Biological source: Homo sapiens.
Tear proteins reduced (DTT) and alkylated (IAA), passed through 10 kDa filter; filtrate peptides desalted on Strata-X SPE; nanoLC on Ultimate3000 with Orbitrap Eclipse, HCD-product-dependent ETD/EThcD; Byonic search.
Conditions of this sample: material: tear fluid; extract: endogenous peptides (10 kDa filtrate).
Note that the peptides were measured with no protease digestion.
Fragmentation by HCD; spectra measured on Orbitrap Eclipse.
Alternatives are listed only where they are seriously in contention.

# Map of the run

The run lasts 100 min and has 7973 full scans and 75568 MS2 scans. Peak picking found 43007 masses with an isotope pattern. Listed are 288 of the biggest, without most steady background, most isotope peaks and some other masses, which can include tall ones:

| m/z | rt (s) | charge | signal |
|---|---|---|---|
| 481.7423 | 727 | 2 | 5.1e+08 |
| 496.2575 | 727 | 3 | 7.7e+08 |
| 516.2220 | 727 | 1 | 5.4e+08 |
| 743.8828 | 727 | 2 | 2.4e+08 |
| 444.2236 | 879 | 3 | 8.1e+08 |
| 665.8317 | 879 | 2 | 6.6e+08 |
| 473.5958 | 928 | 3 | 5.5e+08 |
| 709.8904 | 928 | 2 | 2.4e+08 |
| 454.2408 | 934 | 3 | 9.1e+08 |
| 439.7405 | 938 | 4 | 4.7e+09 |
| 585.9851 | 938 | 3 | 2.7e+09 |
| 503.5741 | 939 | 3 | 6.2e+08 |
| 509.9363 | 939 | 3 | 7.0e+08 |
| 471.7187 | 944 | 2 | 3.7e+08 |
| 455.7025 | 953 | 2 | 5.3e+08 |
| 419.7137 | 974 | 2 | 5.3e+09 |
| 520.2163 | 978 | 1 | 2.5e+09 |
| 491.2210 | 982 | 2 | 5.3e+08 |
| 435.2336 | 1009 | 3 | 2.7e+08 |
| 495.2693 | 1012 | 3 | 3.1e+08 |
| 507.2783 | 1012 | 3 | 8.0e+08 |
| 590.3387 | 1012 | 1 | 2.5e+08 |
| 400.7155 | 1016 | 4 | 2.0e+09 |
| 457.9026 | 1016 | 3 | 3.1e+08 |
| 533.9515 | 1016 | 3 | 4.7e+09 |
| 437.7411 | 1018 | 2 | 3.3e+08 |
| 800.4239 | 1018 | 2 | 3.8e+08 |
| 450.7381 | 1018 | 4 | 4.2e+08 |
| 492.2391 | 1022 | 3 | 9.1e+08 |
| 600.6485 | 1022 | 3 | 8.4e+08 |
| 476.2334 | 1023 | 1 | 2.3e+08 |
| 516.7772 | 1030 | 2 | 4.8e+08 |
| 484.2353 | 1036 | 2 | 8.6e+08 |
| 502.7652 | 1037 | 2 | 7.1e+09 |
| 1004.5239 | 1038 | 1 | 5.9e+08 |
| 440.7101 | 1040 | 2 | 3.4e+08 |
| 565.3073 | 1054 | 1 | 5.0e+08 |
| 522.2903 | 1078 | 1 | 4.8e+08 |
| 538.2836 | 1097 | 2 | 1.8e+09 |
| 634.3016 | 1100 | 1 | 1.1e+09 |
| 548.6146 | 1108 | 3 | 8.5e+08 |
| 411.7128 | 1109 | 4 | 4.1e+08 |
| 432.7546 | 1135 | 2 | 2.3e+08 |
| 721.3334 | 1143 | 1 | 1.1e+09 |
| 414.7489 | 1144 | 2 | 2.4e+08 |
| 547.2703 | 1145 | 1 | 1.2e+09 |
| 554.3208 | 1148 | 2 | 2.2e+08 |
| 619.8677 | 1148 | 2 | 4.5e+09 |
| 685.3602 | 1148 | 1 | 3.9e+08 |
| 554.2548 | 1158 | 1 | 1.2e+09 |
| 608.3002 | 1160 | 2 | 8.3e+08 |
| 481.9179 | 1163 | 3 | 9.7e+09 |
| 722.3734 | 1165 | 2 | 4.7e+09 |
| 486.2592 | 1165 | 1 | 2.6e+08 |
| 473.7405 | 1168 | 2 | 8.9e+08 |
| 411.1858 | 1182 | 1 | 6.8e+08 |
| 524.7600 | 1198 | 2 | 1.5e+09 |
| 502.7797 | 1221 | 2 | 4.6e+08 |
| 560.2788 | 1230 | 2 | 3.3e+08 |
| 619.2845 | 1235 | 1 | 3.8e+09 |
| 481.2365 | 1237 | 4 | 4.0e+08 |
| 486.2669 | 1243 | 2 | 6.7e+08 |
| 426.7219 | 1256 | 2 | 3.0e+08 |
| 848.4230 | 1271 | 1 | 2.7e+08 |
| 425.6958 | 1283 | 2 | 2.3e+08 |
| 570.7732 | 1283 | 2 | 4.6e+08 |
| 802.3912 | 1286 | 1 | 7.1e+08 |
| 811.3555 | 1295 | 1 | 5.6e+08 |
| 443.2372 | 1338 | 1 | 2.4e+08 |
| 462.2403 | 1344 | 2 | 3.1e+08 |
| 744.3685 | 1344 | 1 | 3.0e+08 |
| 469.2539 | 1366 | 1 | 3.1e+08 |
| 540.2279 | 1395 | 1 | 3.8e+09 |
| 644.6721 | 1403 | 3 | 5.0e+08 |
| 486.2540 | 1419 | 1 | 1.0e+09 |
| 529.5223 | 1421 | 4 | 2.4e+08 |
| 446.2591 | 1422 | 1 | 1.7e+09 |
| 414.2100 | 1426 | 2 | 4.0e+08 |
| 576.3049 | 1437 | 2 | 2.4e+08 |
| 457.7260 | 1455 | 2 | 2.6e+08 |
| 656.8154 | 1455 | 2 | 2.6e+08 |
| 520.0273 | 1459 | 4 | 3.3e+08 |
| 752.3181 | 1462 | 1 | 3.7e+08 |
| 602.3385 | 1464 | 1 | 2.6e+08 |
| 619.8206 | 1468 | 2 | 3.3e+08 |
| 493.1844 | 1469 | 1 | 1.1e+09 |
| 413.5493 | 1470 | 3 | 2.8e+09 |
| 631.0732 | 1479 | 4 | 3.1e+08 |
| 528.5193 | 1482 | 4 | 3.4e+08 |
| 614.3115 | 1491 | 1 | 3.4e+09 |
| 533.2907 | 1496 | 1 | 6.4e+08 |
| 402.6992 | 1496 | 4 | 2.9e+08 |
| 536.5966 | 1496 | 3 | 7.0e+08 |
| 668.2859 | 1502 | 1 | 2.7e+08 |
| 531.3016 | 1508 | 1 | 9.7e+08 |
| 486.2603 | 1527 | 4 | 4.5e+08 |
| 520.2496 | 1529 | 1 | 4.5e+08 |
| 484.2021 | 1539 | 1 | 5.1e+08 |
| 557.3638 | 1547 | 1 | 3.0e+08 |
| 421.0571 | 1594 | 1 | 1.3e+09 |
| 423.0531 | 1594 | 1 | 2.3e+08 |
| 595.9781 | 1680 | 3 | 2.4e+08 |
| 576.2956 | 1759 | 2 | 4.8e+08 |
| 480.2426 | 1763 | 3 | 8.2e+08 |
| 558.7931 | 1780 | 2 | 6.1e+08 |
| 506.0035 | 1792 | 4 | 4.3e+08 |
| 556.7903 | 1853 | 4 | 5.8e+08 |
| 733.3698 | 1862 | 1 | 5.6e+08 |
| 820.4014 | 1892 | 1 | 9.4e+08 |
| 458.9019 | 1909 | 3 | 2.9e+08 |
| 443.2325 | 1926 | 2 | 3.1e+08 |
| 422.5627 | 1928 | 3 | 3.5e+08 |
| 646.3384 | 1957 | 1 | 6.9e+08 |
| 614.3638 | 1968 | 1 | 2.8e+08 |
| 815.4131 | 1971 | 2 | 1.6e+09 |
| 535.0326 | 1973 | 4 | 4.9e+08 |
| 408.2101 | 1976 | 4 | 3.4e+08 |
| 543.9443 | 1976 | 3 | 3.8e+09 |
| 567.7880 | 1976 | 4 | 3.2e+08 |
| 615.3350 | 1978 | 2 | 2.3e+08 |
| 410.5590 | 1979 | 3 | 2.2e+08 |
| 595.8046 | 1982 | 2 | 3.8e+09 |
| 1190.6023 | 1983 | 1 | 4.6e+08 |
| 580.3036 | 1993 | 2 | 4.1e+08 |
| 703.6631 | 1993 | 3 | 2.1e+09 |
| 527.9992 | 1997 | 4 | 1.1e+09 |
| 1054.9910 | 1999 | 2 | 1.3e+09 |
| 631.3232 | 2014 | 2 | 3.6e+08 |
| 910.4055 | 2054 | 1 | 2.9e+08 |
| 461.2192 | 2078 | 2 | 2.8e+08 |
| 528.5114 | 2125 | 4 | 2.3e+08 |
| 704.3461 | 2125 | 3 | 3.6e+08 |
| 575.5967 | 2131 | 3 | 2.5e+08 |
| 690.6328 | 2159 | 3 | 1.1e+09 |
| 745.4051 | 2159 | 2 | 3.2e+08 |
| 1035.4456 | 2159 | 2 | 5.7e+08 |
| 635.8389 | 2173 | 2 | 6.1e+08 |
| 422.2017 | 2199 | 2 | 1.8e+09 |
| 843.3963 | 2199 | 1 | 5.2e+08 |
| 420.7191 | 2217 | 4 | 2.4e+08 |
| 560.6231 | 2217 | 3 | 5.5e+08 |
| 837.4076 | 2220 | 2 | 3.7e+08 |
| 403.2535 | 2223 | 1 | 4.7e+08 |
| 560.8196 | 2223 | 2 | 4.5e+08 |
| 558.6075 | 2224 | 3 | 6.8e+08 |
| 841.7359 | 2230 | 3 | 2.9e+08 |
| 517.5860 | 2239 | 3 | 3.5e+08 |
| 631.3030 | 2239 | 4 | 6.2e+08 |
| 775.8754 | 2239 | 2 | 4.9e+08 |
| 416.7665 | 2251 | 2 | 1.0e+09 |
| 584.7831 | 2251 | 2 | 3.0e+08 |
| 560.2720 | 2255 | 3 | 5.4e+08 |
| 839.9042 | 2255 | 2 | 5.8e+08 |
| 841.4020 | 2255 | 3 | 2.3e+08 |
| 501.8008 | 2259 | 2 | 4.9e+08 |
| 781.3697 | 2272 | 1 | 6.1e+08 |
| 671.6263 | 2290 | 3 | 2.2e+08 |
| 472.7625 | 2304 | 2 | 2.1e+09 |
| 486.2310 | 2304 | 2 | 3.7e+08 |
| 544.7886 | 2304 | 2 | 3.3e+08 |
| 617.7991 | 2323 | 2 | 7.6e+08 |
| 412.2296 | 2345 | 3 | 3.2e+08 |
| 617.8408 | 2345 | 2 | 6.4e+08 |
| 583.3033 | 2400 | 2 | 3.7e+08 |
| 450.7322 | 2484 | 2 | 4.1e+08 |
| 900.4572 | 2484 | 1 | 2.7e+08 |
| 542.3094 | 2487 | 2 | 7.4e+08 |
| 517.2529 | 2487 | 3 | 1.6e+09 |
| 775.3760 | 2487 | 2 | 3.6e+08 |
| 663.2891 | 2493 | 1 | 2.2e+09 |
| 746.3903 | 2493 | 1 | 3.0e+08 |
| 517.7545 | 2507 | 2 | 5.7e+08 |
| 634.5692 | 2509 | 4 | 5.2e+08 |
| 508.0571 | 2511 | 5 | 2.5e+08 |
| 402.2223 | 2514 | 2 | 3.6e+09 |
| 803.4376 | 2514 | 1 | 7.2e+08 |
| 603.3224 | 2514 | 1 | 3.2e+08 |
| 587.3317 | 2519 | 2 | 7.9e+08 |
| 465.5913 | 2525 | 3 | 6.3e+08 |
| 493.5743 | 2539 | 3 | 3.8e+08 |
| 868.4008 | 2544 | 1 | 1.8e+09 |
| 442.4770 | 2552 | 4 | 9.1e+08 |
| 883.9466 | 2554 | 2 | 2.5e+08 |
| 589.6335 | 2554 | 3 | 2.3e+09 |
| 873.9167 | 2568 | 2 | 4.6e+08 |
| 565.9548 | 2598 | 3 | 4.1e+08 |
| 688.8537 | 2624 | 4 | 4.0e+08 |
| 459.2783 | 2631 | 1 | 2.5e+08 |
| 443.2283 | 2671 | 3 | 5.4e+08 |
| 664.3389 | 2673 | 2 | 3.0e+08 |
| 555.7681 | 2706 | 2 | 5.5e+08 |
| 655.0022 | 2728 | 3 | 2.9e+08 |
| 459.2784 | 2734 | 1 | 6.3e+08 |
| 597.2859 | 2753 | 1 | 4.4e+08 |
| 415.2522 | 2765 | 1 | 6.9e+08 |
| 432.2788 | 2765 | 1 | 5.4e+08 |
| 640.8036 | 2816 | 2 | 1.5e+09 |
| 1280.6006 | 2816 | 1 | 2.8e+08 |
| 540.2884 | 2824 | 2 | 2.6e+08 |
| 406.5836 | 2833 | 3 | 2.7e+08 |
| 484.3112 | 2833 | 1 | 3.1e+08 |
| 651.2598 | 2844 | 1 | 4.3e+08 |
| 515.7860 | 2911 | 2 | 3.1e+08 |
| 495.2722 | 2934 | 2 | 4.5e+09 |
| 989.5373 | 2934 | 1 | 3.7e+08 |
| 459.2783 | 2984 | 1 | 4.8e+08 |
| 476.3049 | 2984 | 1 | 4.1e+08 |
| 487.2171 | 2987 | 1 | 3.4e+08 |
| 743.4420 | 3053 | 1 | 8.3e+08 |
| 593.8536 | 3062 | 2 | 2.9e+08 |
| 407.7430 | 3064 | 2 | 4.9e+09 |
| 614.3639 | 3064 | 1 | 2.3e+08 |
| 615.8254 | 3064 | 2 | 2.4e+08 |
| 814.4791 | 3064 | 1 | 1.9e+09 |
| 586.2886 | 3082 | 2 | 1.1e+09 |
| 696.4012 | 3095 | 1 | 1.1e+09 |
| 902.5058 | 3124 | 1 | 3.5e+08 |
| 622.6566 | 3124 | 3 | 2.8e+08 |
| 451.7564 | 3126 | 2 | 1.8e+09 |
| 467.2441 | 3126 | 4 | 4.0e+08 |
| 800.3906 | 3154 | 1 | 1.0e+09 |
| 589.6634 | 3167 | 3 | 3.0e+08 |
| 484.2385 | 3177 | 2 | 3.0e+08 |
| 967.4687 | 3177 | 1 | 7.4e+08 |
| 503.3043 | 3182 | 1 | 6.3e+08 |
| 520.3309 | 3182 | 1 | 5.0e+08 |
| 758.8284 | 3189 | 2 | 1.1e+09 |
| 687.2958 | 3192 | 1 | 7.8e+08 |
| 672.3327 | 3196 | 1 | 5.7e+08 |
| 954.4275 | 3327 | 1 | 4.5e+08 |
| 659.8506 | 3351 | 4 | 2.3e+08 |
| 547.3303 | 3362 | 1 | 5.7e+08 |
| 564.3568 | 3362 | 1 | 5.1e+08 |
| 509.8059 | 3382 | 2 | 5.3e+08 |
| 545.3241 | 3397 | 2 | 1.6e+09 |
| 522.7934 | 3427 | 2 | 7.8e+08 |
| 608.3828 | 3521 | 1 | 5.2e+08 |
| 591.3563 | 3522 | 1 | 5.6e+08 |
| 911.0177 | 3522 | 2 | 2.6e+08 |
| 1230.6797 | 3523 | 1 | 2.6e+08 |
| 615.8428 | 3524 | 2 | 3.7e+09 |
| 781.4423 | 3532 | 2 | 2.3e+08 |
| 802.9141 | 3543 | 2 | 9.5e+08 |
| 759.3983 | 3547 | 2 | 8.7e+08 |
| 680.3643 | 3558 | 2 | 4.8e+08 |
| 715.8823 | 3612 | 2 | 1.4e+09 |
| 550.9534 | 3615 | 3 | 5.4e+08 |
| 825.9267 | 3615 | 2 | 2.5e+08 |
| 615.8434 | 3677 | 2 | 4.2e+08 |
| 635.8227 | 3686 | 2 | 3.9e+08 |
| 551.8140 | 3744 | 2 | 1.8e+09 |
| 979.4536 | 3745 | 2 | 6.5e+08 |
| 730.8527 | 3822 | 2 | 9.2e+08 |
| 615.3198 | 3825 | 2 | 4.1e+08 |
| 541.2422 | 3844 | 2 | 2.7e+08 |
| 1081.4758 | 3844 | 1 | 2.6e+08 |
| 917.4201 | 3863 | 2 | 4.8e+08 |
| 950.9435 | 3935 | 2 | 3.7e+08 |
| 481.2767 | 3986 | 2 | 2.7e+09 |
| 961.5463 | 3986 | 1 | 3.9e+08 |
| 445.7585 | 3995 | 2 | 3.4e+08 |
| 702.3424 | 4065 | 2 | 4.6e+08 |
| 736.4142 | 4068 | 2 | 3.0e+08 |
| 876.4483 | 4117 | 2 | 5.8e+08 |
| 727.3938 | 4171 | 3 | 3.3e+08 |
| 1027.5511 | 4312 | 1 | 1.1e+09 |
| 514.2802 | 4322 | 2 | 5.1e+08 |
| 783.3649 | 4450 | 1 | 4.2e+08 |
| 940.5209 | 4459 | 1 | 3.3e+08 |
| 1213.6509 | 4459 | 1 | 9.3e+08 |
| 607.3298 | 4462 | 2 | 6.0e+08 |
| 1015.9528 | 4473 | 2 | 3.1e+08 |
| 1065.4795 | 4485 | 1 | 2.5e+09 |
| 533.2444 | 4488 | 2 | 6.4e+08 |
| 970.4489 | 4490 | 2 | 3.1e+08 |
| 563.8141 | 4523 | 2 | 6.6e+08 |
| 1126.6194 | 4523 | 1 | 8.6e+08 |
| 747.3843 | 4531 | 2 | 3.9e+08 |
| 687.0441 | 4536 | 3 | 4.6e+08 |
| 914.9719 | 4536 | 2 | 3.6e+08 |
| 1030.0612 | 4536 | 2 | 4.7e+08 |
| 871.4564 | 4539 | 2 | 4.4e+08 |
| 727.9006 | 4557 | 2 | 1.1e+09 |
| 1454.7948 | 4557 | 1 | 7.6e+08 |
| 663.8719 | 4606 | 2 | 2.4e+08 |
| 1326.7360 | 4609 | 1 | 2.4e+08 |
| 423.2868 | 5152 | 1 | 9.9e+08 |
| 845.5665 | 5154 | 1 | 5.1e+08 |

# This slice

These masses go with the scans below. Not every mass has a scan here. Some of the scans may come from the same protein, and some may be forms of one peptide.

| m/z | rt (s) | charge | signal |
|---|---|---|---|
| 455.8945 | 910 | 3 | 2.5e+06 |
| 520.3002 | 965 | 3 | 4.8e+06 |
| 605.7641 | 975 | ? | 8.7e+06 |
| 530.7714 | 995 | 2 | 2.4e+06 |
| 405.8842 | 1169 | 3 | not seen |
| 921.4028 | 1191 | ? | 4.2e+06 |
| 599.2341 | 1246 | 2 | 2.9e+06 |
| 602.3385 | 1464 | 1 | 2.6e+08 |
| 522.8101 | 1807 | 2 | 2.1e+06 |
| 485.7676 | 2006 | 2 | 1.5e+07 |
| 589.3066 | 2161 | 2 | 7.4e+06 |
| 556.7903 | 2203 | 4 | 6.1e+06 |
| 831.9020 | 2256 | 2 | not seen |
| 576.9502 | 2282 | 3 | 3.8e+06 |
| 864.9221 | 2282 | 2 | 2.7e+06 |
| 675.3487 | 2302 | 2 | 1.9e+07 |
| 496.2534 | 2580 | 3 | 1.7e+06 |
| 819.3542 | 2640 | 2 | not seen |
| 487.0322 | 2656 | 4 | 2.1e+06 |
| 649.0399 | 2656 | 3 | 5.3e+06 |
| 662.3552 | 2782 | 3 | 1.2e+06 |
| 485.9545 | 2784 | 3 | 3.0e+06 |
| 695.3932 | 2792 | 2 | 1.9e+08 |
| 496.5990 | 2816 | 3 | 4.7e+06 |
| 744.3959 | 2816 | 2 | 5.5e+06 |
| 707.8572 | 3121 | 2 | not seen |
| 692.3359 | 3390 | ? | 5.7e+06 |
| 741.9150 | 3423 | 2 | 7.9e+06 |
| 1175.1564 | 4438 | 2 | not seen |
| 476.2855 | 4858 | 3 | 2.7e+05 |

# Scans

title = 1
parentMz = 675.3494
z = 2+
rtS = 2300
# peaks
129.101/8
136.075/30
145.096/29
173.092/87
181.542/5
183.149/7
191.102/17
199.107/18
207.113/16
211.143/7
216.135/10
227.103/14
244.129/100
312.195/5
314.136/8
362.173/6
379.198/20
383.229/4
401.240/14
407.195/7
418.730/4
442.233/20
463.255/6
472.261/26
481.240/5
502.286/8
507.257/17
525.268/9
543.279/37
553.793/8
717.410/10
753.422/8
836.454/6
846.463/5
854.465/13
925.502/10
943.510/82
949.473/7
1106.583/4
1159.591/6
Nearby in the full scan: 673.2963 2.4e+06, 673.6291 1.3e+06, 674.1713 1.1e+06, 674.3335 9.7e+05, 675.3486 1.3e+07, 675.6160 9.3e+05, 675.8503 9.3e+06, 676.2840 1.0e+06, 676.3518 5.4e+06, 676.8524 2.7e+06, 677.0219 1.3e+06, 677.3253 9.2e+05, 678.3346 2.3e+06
Possible identities:
1. TAAYPESKTPLTA (0.99)
Protein: Immunoglobulin heavy constant alpha 1 (IGHA1, P01876)
Interpreted peaks: 191.102: y2 +TA | 401.240: y4 +PL | 502.286: y5 +T | 717.410: y7 +SK | 846.463: y8 +E | 943.510: y9 +P | 472.261: y9^2 | 1106.583: y10 +Y | 553.793: y10^2 | 173.092: b2 +TA | 244.129: b3 +A | 407.195: b4 +Y | 949.473: b9 | 1159.591: b11 +PL | 383.229: y4-H2O | 925.502: y9-H2O | 463.255: y9-H2O^2 | 145.096: a2 | 216.135: a3 | 379.198: a4 | 183.149: internal-PL-CO | 199.107: internal-TP | 211.143: internal-PL | 227.103: internal-PE | 312.195: internal-TPL | 314.136: internal-PES | 442.233: internal-PESK | 543.279: internal-PESKT | 136.075: imm Y

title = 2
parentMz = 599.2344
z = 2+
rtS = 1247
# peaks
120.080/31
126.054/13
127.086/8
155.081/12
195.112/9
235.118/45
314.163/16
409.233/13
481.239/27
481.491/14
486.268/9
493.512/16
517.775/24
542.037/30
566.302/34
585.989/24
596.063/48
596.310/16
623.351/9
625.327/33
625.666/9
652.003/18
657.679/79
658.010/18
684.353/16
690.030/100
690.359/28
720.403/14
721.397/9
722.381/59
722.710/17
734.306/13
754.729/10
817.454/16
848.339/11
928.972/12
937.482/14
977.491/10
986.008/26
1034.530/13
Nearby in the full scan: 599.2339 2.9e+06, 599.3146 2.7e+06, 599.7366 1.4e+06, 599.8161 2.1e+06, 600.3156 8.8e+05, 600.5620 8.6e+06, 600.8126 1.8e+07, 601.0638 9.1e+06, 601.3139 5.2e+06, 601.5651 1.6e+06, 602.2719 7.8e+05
Possible identities:
1. SDFNSDTHSST (0.60)
2. other (0.40)
Protein: Glyceraldehyde-3-phosphate dehydrogenase (GAPDH, P04406), if the peptide is right
Interpreted peaks: 734.306: y7 | 848.339: y8 +N | 120.080: imm F

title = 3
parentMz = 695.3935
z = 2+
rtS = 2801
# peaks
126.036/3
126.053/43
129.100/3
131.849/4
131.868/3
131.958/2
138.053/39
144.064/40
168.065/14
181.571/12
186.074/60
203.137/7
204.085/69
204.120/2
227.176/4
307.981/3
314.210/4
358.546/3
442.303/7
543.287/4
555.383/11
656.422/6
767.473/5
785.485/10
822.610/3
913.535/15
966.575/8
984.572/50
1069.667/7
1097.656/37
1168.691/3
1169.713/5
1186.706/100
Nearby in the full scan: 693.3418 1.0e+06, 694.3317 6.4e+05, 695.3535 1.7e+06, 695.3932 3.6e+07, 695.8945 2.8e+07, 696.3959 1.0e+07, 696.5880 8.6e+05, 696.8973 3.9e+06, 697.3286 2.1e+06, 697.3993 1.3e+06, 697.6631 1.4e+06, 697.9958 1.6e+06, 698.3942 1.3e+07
Possible identities:
1. LLSKLTEDKETL (0.55)
2. other (0.45)
Protein: Gamma-tubulin complex component 2 (TUBGCP2, Q9BSJ2), if the peptide is right
Interpreted peaks: 227.176: b2 +LL | 314.210: b3 +S | 442.303: b4 +K | 555.383: b5 +L | 656.422: b6 +T | 785.485: b7 +E | 767.473: b7-H2O

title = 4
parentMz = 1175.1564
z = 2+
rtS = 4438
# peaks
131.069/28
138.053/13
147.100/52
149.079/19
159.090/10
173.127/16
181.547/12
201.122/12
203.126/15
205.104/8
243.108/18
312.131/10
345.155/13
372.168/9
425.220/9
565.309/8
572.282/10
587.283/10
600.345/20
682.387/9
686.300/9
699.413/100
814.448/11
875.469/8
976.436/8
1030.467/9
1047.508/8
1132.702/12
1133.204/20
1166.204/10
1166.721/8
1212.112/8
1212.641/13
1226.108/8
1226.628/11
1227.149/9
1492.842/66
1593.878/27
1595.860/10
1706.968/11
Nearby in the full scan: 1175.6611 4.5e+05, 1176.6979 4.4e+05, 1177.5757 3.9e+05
Possible identities:
1. TVNQSLLTPLNLQIDPSIQRV (0.90)
Protein: Keratin, type II cytoskeletal 5 (KRT5, P13647) (or a close relative), a common contaminant
Interpreted peaks: 699.413: y6 | 814.448: y7 +D | 1492.842: y13 | 1593.878: y14 +T | 1706.968: y15 +L | 201.122: b2 +TV | 682.387: y6-NH3 | 425.220: b4-H2O | 173.127: a2

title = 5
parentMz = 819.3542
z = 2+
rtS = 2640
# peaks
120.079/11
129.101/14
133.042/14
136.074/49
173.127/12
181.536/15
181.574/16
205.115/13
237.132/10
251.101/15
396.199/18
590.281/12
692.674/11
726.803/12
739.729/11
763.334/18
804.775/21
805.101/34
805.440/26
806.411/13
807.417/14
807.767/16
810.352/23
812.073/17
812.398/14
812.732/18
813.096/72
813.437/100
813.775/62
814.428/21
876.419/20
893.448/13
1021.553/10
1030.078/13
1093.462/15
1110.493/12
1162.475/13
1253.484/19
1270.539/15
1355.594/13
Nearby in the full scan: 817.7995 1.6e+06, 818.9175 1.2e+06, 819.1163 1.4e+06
Possible identities:
1. QGPPERDLC[Carbamidomethyl]GC[Carbamidomethyl]YSV (0.90)
Protein: Immunoglobulin heavy constant alpha 1 (IGHA1, P01876) (or a close relative)
Interpreted peaks: 205.115: y2 +SV | 1355.594: y11 | 726.803: y12^2 +P | 893.448: b8 | 1110.493: b10 +C[Carbamidomethyl]G | 1270.539: b11 +C[Carbamidomethyl] | 763.334: b7-NH3 | 876.419: b8-NH3 | 1093.462: b10-NH3 | 1253.484: b11-NH3 | 810.352: precursor-H2O^2 | 133.042: imm C(cam) | 136.074: imm Y

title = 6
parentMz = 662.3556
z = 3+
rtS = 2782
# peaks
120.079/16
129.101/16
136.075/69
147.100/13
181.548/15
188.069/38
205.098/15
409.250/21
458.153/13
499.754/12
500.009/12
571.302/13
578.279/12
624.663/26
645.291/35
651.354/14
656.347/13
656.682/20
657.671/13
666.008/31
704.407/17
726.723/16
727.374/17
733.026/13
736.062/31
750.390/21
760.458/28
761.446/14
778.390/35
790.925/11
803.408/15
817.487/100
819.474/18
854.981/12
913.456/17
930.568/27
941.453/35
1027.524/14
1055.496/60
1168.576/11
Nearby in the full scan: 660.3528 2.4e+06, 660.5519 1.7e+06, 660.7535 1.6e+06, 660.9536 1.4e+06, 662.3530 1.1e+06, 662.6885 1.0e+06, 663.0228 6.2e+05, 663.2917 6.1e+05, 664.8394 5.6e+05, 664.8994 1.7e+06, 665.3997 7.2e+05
Possible identities:
1. GGYGSRSLYNLGGSKRISI (0.90)
Protein: Keratin, type II cytoskeletal 5 (KRT5, P13647) (or a close relative), a common contaminant
Interpreted peaks: 760.458: y7 | 817.487: y8 +G | 409.250: y8^2 | 930.568: y9 +L | 704.407: y13^2 | 578.279: b6 | 778.390: b8 +SL | 941.453: b9 +Y | 1055.496: b10 +N | 1168.576: b11 +L | 750.390: a8 | 913.456: a9 | 656.347: precursor-H2O^3 | 656.682: precursor-NH3^3 | 136.075: imm Y

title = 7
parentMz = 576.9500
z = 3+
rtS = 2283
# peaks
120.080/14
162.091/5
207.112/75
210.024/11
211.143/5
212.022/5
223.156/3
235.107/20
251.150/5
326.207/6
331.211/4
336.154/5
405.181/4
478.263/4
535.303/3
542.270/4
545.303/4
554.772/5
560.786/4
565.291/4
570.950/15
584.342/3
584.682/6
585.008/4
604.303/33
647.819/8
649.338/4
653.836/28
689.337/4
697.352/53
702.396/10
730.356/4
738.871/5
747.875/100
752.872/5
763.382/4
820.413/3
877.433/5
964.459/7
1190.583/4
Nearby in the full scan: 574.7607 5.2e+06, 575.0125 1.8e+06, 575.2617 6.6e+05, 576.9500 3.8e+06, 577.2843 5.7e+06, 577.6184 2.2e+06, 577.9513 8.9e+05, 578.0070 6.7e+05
Possible identities:
1. SFTSVSRSGGGGGGGFGRV (0.99)
Protein: Keratin, type II cytoskeletal 5 (KRT5, P13647) (or a close relative), a common contaminant
Interpreted peaks: 331.211: y3 +GRV | 535.303: y5 +GF | 649.338: y7 +GG | 763.382: y9 +GG | 820.413: y10 +G | 877.433: y11 +G | 964.459: y12 +S | 560.786: y13^2 +R | 604.303: y14^2 +S | 653.836: y15^2 +V | 697.352: y16^2 +S | 747.875: y17^2 +T | 235.107: b2 +SF | 336.154: b3 +T | 689.337: y8-NH3 | 1190.583: y14-NH3 | 738.871: y17-H2O^2 | 405.181: b4-H2O | 207.112: a2 | 570.950: precursor-H2O^3 | 120.080: imm F

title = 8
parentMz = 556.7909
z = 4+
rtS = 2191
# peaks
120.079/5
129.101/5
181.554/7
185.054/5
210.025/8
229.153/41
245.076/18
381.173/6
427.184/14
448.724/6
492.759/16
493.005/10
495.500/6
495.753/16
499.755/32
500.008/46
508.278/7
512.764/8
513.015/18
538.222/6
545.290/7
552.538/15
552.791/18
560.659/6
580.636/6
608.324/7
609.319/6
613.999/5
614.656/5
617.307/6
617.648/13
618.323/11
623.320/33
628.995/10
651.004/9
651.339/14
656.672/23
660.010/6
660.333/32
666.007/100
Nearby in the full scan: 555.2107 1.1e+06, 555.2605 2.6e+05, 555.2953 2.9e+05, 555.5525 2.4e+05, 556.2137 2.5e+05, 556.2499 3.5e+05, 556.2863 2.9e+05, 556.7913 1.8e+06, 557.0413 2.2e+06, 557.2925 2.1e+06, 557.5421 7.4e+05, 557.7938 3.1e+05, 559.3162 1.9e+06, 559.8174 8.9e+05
Possible identities: unassigned

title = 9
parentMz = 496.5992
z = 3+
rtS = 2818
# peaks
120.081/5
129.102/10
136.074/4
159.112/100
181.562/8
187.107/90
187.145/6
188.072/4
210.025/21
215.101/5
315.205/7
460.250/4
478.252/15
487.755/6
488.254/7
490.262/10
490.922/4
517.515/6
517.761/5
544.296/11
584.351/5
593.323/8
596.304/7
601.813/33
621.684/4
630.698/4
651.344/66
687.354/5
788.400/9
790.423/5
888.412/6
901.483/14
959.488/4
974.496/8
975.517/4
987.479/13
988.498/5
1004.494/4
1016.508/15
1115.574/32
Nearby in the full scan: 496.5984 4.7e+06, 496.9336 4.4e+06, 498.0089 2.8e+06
Possible identities:
1. SVVDLTC[Carbamidomethyl]RLEKPA (0.99)
Protein: Glyceraldehyde-3-phosphate dehydrogenase (GAPDH, P04406)
Interpreted peaks: 315.205: y3 +KPA | 974.496: y8 | 487.755: y8^2 | 544.296: y9^2 +L | 601.813: y10^2 +D | 187.107: b2 +SV | 651.344: b11^2 | 159.112: a2 | 490.922: precursor-NH3^3 | 215.101: internal-VD | 488.254: y8^2 isotope

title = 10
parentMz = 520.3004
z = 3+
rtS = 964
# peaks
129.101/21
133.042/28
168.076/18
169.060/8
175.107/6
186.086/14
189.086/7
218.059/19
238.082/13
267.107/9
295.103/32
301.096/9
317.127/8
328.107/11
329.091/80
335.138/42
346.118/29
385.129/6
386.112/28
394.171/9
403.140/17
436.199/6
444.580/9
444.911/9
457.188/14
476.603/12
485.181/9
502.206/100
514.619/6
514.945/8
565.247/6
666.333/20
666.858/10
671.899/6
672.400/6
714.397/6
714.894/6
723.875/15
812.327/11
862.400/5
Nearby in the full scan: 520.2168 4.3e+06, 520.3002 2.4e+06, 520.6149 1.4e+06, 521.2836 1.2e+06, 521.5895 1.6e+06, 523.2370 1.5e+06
Possible identities:
1. SEKERQIKKQTAL (0.60)
2. other (0.40)
Protein: Albumin (ALB, P02768), if the peptide is right
Interpreted peaks: 671.899: y11^2 | 714.397: b12^2 | 457.188: b4-NH3 | 189.086: a2 | 514.619: precursor-NH3^3 | 672.400: y11^2 isotope | 714.894: b12^2 isotope

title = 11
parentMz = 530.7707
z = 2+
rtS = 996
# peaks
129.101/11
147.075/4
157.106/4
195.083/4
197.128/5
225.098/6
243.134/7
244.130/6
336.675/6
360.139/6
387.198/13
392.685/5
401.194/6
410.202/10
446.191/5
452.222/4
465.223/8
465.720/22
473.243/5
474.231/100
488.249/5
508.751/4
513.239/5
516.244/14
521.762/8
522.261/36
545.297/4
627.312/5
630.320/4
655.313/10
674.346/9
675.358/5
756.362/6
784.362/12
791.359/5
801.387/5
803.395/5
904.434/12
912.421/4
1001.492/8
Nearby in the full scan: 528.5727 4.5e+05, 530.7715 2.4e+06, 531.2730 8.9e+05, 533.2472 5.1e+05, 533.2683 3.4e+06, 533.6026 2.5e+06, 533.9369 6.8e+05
Possible identities:
1. RTEEREQI (0.99)
Protein: Keratin, type II cytoskeletal 5 (KRT5, P13647) (or a close relative), a common contaminant
Interpreted peaks: 545.297: y4 | 674.346: y5 +E | 803.395: y6 +E | 904.434: y7 +T | 387.198: b3 +RTE | 516.244: b4 +E | 336.675: b5^2 +R | 801.387: b6 +E | 401.194: b6^2 | 465.223: b7^2 +Q | 243.134: y2-NH3 | 655.313: b5-NH3 | 784.362: b6-NH3 | 392.685: b6-NH3^2 | 912.421: b7-NH3 | 488.249: a4 | 521.762: precursor-H2O^2 | 522.261: precursor-NH3^2 | 360.139: internal-TEE

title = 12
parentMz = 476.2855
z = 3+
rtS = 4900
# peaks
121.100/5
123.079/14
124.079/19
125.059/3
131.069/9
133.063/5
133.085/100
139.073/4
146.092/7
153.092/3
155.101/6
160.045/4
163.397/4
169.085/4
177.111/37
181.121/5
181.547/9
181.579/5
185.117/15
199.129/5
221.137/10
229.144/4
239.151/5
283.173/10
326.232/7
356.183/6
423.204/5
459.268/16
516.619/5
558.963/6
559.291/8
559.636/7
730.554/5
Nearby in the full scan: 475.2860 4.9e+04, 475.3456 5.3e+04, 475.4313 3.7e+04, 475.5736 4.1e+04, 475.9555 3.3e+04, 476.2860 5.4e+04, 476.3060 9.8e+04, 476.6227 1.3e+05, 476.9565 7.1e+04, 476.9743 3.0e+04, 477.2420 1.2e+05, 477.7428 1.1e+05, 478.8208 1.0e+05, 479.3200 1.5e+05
Possible identities: none found

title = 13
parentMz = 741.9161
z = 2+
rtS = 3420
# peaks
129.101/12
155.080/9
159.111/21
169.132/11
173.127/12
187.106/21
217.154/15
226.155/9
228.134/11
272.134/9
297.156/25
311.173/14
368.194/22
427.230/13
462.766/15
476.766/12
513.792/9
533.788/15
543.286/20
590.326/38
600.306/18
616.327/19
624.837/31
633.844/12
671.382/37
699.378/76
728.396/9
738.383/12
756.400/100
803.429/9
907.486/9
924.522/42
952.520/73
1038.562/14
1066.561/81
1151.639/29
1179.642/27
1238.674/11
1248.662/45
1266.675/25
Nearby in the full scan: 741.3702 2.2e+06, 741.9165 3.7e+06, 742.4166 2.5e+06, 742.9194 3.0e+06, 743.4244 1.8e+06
Possible identities:
1. RLSGEGVGPVNISVV (0.99)
Protein: Keratin, type II cytoskeletal 5 (KRT5, P13647) (or a close relative), a common contaminant
Interpreted peaks: 217.154: y2 +VV | 543.286: b5 | 600.306: b6 +G | 699.378: b7 +V | 756.400: b8 +G | 427.230: b9^2 +P | 952.520: b10 +V | 476.766: b10^2 | 1066.561: b11 +N | 533.788: b11^2 | 1179.642: b12 +I | 590.326: b12^2 | 1266.675: b13 +S | 633.844: b13^2 | 738.383: b8-H2O | 1248.662: b13-H2O | 624.837: b13-H2O^2 | 671.382: a7 | 924.522: a10 | 1038.562: a11 | 155.080: internal-GP | 159.111: internal-SV-CO | 187.106: internal-SV | 228.134: internal-NI | 311.173: internal-PVN | 368.194: internal-GPVN

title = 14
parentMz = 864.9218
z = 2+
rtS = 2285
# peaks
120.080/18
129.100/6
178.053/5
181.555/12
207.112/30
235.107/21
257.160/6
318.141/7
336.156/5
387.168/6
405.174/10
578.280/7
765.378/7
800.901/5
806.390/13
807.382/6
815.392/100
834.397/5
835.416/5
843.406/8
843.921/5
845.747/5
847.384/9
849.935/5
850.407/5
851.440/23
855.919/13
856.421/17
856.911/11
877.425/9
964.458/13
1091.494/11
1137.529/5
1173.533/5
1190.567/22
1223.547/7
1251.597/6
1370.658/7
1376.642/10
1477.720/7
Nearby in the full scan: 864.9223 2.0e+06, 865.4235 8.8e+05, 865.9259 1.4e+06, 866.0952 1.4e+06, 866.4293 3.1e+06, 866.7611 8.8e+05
Same neutral mass as scan 7, at another charge and at about the same time. The peaks in common include that scan's b2, b3, y11 and y12.
Possible identities:
1. SFTSVSRSGGGGGGGFGRV (0.90)
Protein: Keratin, type II cytoskeletal 5 (KRT5, P13647) (or a close relative), a common contaminant
Interpreted peaks: 877.425: y11 | 964.458: y12 +S | 235.107: b2 +SF | 336.156: b3 +T | 765.378: b7 | 1137.529: b13 | 806.390: b18^2 | 257.160: y2-NH3 | 1190.567: y14-NH3 | 1376.642: y16-NH3 | 1477.720: y17-NH3 | 318.141: b3-H2O | 405.174: b4-H2O | 834.397: b8-H2O | 207.112: a2 | 855.919: precursor-H2O^2 | 856.421: precursor-NH3^2 | 120.080: imm F

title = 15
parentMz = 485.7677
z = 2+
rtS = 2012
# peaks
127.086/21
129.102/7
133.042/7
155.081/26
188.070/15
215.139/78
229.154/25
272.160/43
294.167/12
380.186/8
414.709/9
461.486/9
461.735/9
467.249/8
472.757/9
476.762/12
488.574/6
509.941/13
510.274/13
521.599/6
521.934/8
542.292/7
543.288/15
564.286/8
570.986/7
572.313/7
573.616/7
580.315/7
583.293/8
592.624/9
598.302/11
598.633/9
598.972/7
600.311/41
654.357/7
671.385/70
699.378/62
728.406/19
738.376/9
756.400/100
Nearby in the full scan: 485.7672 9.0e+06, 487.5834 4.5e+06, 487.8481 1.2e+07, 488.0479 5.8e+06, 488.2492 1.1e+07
Compared with scan 13, the neutral mass is about 512.30 Da lighter. Shared peaks include that scan's b5, b6, b7 and b8.
Possible identities:
1. RLSGEGVGPV (0.90)
Protein: Keratin, type II cytoskeletal 5 (KRT5, P13647) (or a close relative), a common contaminant
Interpreted peaks: 215.139: y2 +PV | 272.160: y3 +G | 543.288: b5 | 600.311: b6 +G | 699.378: b7 +V | 756.400: b8 +G | 572.313: a6 | 671.385: a7 | 728.406: a8 | 476.762: precursor-H2O^2 | 127.086: internal-GP-CO | 155.081: internal-GP

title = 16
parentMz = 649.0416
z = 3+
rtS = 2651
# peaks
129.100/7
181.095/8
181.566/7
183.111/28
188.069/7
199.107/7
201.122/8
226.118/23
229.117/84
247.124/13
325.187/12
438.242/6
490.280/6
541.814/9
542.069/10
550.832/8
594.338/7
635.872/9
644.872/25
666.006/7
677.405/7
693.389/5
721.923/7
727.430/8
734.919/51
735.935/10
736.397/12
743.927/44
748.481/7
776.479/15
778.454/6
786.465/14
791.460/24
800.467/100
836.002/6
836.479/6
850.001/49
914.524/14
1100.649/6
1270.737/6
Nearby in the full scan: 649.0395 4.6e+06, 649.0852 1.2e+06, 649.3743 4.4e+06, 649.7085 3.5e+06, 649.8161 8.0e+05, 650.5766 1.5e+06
Possible identities:
1. RYTKKVPQVSTPTLVEV (0.99)
Protein: Albumin (ALB, P02768)
Interpreted peaks: 247.124: y2 +EV | 677.405: b5 | 776.479: b6 +V | 1100.649: b9 +PQV | 550.832: b9^2 | 594.338: b10^2 +S | 644.872: b11^2 +T | 693.389: b12^2 +P | 743.927: b13^2 +T | 800.467: b14^2 +L | 850.001: b15^2 +V | 914.524: b16^2 +E | 229.117: y2-H2O | 1270.737: b11-H2O | 635.872: b11-H2O^2 | 734.919: b13-H2O^2 | 791.460: b14-H2O^2 | 748.481: a6 | 181.095: internal-TP-H2O | 199.107: internal-TP | 226.118: internal-PQ | 325.187: internal-VPQ

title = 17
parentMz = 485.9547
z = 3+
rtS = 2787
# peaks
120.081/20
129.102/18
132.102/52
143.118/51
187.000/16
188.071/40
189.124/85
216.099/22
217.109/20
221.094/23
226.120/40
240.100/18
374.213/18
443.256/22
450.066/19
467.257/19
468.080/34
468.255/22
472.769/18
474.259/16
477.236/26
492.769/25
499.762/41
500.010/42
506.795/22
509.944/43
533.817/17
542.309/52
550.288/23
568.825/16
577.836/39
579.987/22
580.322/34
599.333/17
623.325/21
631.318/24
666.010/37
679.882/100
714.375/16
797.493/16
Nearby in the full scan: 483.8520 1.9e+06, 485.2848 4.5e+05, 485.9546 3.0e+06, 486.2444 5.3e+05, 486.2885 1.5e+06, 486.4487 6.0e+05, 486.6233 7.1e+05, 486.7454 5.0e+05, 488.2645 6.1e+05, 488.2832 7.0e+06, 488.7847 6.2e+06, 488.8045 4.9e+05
Possible identities:
1. EGKKLVAASQAALGL (0.99)
Protein: Albumin (ALB, P02768)
Interpreted peaks: 132.102: y1 +L | 189.124: y2 +G | 443.256: b4 | 797.493: b8 | 506.795: b10^2 +SQ | 542.309: b11^2 +A | 577.836: b12^2 +A | 568.825: b12-H2O^2

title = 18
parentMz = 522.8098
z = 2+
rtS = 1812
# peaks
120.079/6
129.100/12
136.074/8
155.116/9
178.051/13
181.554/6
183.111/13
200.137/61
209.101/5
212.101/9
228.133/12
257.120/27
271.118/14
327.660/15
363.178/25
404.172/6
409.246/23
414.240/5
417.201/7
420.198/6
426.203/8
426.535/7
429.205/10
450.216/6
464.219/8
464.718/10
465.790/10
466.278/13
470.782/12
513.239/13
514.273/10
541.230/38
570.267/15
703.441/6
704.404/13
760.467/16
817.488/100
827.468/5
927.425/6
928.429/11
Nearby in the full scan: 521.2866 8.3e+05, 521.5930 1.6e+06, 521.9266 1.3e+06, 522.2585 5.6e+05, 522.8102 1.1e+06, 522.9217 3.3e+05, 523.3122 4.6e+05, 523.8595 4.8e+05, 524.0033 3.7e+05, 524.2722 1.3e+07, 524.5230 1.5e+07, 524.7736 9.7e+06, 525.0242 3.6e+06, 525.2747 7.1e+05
Compared with scan 6, this peptide measures about 940.44 Da lighter. Shared peaks include scan 6's y7, y8 and y8^2. Moved by the same mass: scan 6's b11 to 228.133 (b2 here).
Possible identities:
1. NLGGSKRISI (0.98)
Protein: Keratin, type II cytoskeletal 5 (KRT5, P13647) (or a close relative), a common contaminant
Interpreted peaks: 703.441: y6 | 760.467: y7 +G | 817.488: y8 +G | 409.246: y8^2 | 465.790: y9^2 +L | 228.133: b2 +NL | 429.205: b5 +GGS | 200.137: a2

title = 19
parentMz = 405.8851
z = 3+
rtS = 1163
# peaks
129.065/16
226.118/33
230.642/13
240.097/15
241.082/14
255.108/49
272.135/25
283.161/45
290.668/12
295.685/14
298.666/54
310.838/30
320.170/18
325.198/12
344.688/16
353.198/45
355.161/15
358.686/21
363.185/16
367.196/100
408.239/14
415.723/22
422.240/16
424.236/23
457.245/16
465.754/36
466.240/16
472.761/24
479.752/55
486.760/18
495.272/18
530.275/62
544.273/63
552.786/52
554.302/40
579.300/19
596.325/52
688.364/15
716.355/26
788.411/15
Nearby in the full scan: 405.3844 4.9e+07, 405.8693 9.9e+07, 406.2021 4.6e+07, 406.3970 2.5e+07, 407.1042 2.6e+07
Possible identities:
1. AGQISASVAQQR (0.40)
2. other (0.60)
Protein: E3 ubiquitin-protein ligase MYCBP2 (MYCBP2, O75592), if the peptide is right
Interpreted peaks: 688.364: y6 | 344.688: y6^2 | 129.065: b2 +AG | 457.245: b5 +QIS | 240.097: b3-NH3

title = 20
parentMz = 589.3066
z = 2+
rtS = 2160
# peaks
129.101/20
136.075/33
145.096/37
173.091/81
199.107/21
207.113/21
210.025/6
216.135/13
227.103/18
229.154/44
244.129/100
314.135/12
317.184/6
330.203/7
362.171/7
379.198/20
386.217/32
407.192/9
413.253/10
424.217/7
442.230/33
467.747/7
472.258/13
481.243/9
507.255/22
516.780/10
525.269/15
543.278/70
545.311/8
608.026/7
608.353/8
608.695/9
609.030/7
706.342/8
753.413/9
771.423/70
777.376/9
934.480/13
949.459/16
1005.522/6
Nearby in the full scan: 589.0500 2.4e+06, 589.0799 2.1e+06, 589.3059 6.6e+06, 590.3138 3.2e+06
Compared with scan 1, this peptide measures about 172.09 Da lighter. The peaks in common include that scan's b2, b3, b4 and b9. Shifted by that mass, divided by the ion's charge: that scan's y4 to 229.154 (y2 here), y5 to 330.203 (y3 here), y9 to 771.423 (y7 here), y9^2 to 386.217 (y7^2 here), y10 to 934.480 (y8 here).
Possible identities:
1. TAAYPESKTPL (0.99)
Protein: Immunoglobulin heavy constant alpha 1 (IGHA1, P01876)
Interpreted peaks: 229.154: y2 +PL | 330.203: y3 +T | 771.423: y7 | 386.217: y7^2 | 934.480: y8 +Y | 467.747: y8^2 | 1005.522: y9 +A | 173.091: b2 +TA | 244.129: b3 +A | 407.192: b4 +Y | 949.459: b9 | 753.413: y7-H2O | 145.096: a2 | 216.135: a3 | 379.198: a4 | 199.107: internal-TP | 227.103: internal-PE | 314.135: internal-PES | 317.184: internal-SKT | 442.230: internal-PESK | 543.278: internal-PESKT | 136.075: imm Y

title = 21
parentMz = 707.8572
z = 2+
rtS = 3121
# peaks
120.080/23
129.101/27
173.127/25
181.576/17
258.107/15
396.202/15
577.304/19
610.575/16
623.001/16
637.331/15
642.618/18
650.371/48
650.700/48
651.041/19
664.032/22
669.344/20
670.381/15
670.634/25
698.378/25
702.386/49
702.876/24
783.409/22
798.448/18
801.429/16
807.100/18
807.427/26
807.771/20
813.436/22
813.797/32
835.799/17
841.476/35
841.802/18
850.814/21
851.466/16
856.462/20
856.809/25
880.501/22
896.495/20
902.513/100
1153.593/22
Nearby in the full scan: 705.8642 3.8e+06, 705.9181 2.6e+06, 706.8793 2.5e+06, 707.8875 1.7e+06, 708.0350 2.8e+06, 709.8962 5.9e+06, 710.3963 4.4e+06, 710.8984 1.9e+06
Possible identities: unassigned

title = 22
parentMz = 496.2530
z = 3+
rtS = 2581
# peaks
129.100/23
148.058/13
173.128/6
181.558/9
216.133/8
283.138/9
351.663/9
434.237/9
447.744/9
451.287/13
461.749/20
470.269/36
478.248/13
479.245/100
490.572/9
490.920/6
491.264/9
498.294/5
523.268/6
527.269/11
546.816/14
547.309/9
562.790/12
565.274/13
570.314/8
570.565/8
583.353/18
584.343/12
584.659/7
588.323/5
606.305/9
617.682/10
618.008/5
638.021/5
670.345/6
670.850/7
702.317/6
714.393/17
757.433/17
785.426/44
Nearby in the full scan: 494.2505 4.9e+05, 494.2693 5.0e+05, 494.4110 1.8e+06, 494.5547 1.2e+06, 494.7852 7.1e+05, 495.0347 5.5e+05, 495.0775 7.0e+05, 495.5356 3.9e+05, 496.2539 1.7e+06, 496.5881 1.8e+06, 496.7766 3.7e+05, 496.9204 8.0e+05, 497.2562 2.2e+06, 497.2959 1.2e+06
Possible identities:
1. RVVDLMAHMASKE (0.99)
Protein: Glyceraldehyde-3-phosphate dehydrogenase (GAPDH, P04406)
Interpreted peaks: 148.058: y1 +E | 565.274: y5 | 283.138: y5^2 | 702.317: y6 +H | 351.663: y6^2 | 470.269: b4 | 583.353: b5 +L | 714.393: b6 +M | 785.426: b7 +A | 461.749: b8^2 +H | 527.269: b9^2 +M | 562.790: b10^2 +A | 606.305: b11^2 +S | 670.345: b12^2 +K | 757.433: a7 | 490.572: precursor-NH3^3 | 216.133: internal-SK | 670.850: b12^2 isotope

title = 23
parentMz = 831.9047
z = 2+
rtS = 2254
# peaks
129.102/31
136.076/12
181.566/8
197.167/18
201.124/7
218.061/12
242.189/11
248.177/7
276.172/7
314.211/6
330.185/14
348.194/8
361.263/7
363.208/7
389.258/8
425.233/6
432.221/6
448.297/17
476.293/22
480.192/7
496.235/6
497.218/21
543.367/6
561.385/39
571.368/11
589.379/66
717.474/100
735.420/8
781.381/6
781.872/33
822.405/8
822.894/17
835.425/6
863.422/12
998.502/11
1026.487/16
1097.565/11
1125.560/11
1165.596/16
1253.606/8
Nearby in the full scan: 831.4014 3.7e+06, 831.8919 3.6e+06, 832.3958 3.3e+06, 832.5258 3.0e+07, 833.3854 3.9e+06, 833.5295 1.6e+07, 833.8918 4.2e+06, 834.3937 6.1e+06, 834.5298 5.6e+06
Possible identities:
1. YFVQVRC[Carbamidomethyl]NPFGIY (0.60)
2. other (0.40)
Protein: Cytokine receptor-like factor 1 (CRLF1, O75462), if the peptide is right
Interpreted peaks: 1026.487: y8 | 1125.560: y9 +V | 1253.606: y10 +Q | 822.894: precursor-H2O^2 | 136.076: imm Y

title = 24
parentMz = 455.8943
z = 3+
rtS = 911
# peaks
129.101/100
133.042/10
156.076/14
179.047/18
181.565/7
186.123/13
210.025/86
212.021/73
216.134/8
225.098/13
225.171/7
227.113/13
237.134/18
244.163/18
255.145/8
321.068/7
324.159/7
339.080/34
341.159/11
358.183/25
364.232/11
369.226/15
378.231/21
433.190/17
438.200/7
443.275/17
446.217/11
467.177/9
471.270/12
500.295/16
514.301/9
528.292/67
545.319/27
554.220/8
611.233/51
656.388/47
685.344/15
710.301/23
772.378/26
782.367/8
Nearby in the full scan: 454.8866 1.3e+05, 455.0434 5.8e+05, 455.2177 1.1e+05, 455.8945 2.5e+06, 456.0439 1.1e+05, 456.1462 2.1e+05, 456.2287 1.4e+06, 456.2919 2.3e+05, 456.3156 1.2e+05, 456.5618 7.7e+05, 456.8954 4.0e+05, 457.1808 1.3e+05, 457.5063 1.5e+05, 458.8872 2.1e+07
Possible identities:
1. SRNLGKVGSKC[Carbamidomethyl]C[Carbamidomethyl] (0.99)
Protein: Albumin (ALB, P02768)
Interpreted peaks: 179.047: y1 +C[Carbamidomethyl] | 339.080: y2 +C[Carbamidomethyl] | 467.177: y3 +K | 611.233: y5 +GS | 710.301: y6 +V | 358.183: b3 +SRN | 471.270: b4 +L | 528.292: b5 +G | 656.388: b6 +K | 378.231: b7^2 +V | 514.301: b10^2 +GSK | 321.068: y2-H2O | 227.113: b2-NH3 | 341.159: b3-NH3 | 369.226: b7-H2O^2 | 443.275: a4 | 500.295: a5 | 433.190: internal-GSKC[Carbamidomethyl]

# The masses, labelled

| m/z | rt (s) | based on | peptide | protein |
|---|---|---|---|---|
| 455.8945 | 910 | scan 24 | SRNLGKVGSKC[Carbamidomethyl]C[Carbamidomethyl] | ALB |
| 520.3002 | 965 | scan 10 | SEKERQIKKQTAL (uncertain) | ALB, if the peptide is right |
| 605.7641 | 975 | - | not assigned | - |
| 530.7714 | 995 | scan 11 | RTEEREQI | KRT5 (or a close relative), a contaminant |
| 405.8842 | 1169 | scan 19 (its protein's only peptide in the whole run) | AGQISASVAQQR (only a guess) | MYCBP2, if the peptide is right (rests on one peptide) |
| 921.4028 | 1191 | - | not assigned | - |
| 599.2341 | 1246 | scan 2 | SDFNSDTHSST (uncertain) | GAPDH, if the peptide is right |
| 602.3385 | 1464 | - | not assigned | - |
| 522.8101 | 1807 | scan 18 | NLGGSKRISI | KRT5 (or a close relative), a contaminant |
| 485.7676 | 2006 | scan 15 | RLSGEGVGPV | KRT5 (or a close relative), a contaminant |
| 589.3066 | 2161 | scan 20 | TAAYPESKTPL | IGHA1 |
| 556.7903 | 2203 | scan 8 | not assigned | - |
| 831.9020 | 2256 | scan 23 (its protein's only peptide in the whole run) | YFVQVRC[Carbamidomethyl]NPFGIY (uncertain) | CRLF1, if the peptide is right (rests on one peptide) |
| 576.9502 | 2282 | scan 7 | SFTSVSRSGGGGGGGFGRV | KRT5 (or a close relative), a contaminant |
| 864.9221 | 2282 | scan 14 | SFTSVSRSGGGGGGGFGRV | KRT5 (or a close relative), a contaminant |
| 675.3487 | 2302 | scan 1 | TAAYPESKTPLTA | IGHA1 |
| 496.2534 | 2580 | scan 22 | RVVDLMAHMASKE | GAPDH |
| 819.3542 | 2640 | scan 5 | QGPPERDLC[Carbamidomethyl]GC[Carbamidomethyl]YSV | IGHA1 (or a close relative) |
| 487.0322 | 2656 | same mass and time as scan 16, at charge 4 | RYTKKVPQVSTPTLVEV | ALB |
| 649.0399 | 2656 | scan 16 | RYTKKVPQVSTPTLVEV | ALB |
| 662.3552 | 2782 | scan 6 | GGYGSRSLYNLGGSKRISI | KRT5 (or a close relative), a contaminant |
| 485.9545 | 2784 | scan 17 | EGKKLVAASQAALGL | ALB |
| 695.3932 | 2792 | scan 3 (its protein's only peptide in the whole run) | LLSKLTEDKETL (uncertain) | TUBGCP2, if the peptide is right (rests on one peptide) |
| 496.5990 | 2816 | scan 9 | SVVDLTC[Carbamidomethyl]RLEKPA | GAPDH |
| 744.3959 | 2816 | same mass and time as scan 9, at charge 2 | SVVDLTC[Carbamidomethyl]RLEKPA | GAPDH |
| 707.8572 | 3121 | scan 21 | not assigned | - |
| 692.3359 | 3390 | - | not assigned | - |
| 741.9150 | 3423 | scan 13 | RLSGEGVGPVNISVV | KRT5 (or a close relative), a contaminant |
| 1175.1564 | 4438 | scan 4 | TVNQSLLTPLNLQIDPSIQRV | KRT5 (or a close relative), a contaminant |
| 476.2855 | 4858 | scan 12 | not assigned | - |

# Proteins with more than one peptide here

- Scans 1, 5 and 20: 3 peptides of Immunoglobulin heavy constant alpha 1 (IGHA1, P01876). These scans cover residues 172-185 and 205-217 of its 398 residues. 1 of the peptides could also come from a close relative.
- Scans 4, 6, 7, 11, 13, 14, 15 and 18: 7 peptides of Keratin, type II cytoskeletal 5 (KRT5, P13647), a common contaminant. These scans cover residues 31-49, 58-76, 144-172 and 480-494 of its 590 residues. 1 of the peptides could also come from a close relative.
- Scans 9 and 22: 2 peptides of Glyceraldehyde-3-phosphate dehydrogenase (GAPDH, P04406). These scans cover residues 241-253 and 323-335 of its 335 residues. Scan 2 may belong here too.
- Scans 16, 17 and 24: 3 peptides of Albumin (ALB, P02768). These scans cover residues 434-462 and 595-609 of its 609 residues. Scan 10 may belong here too.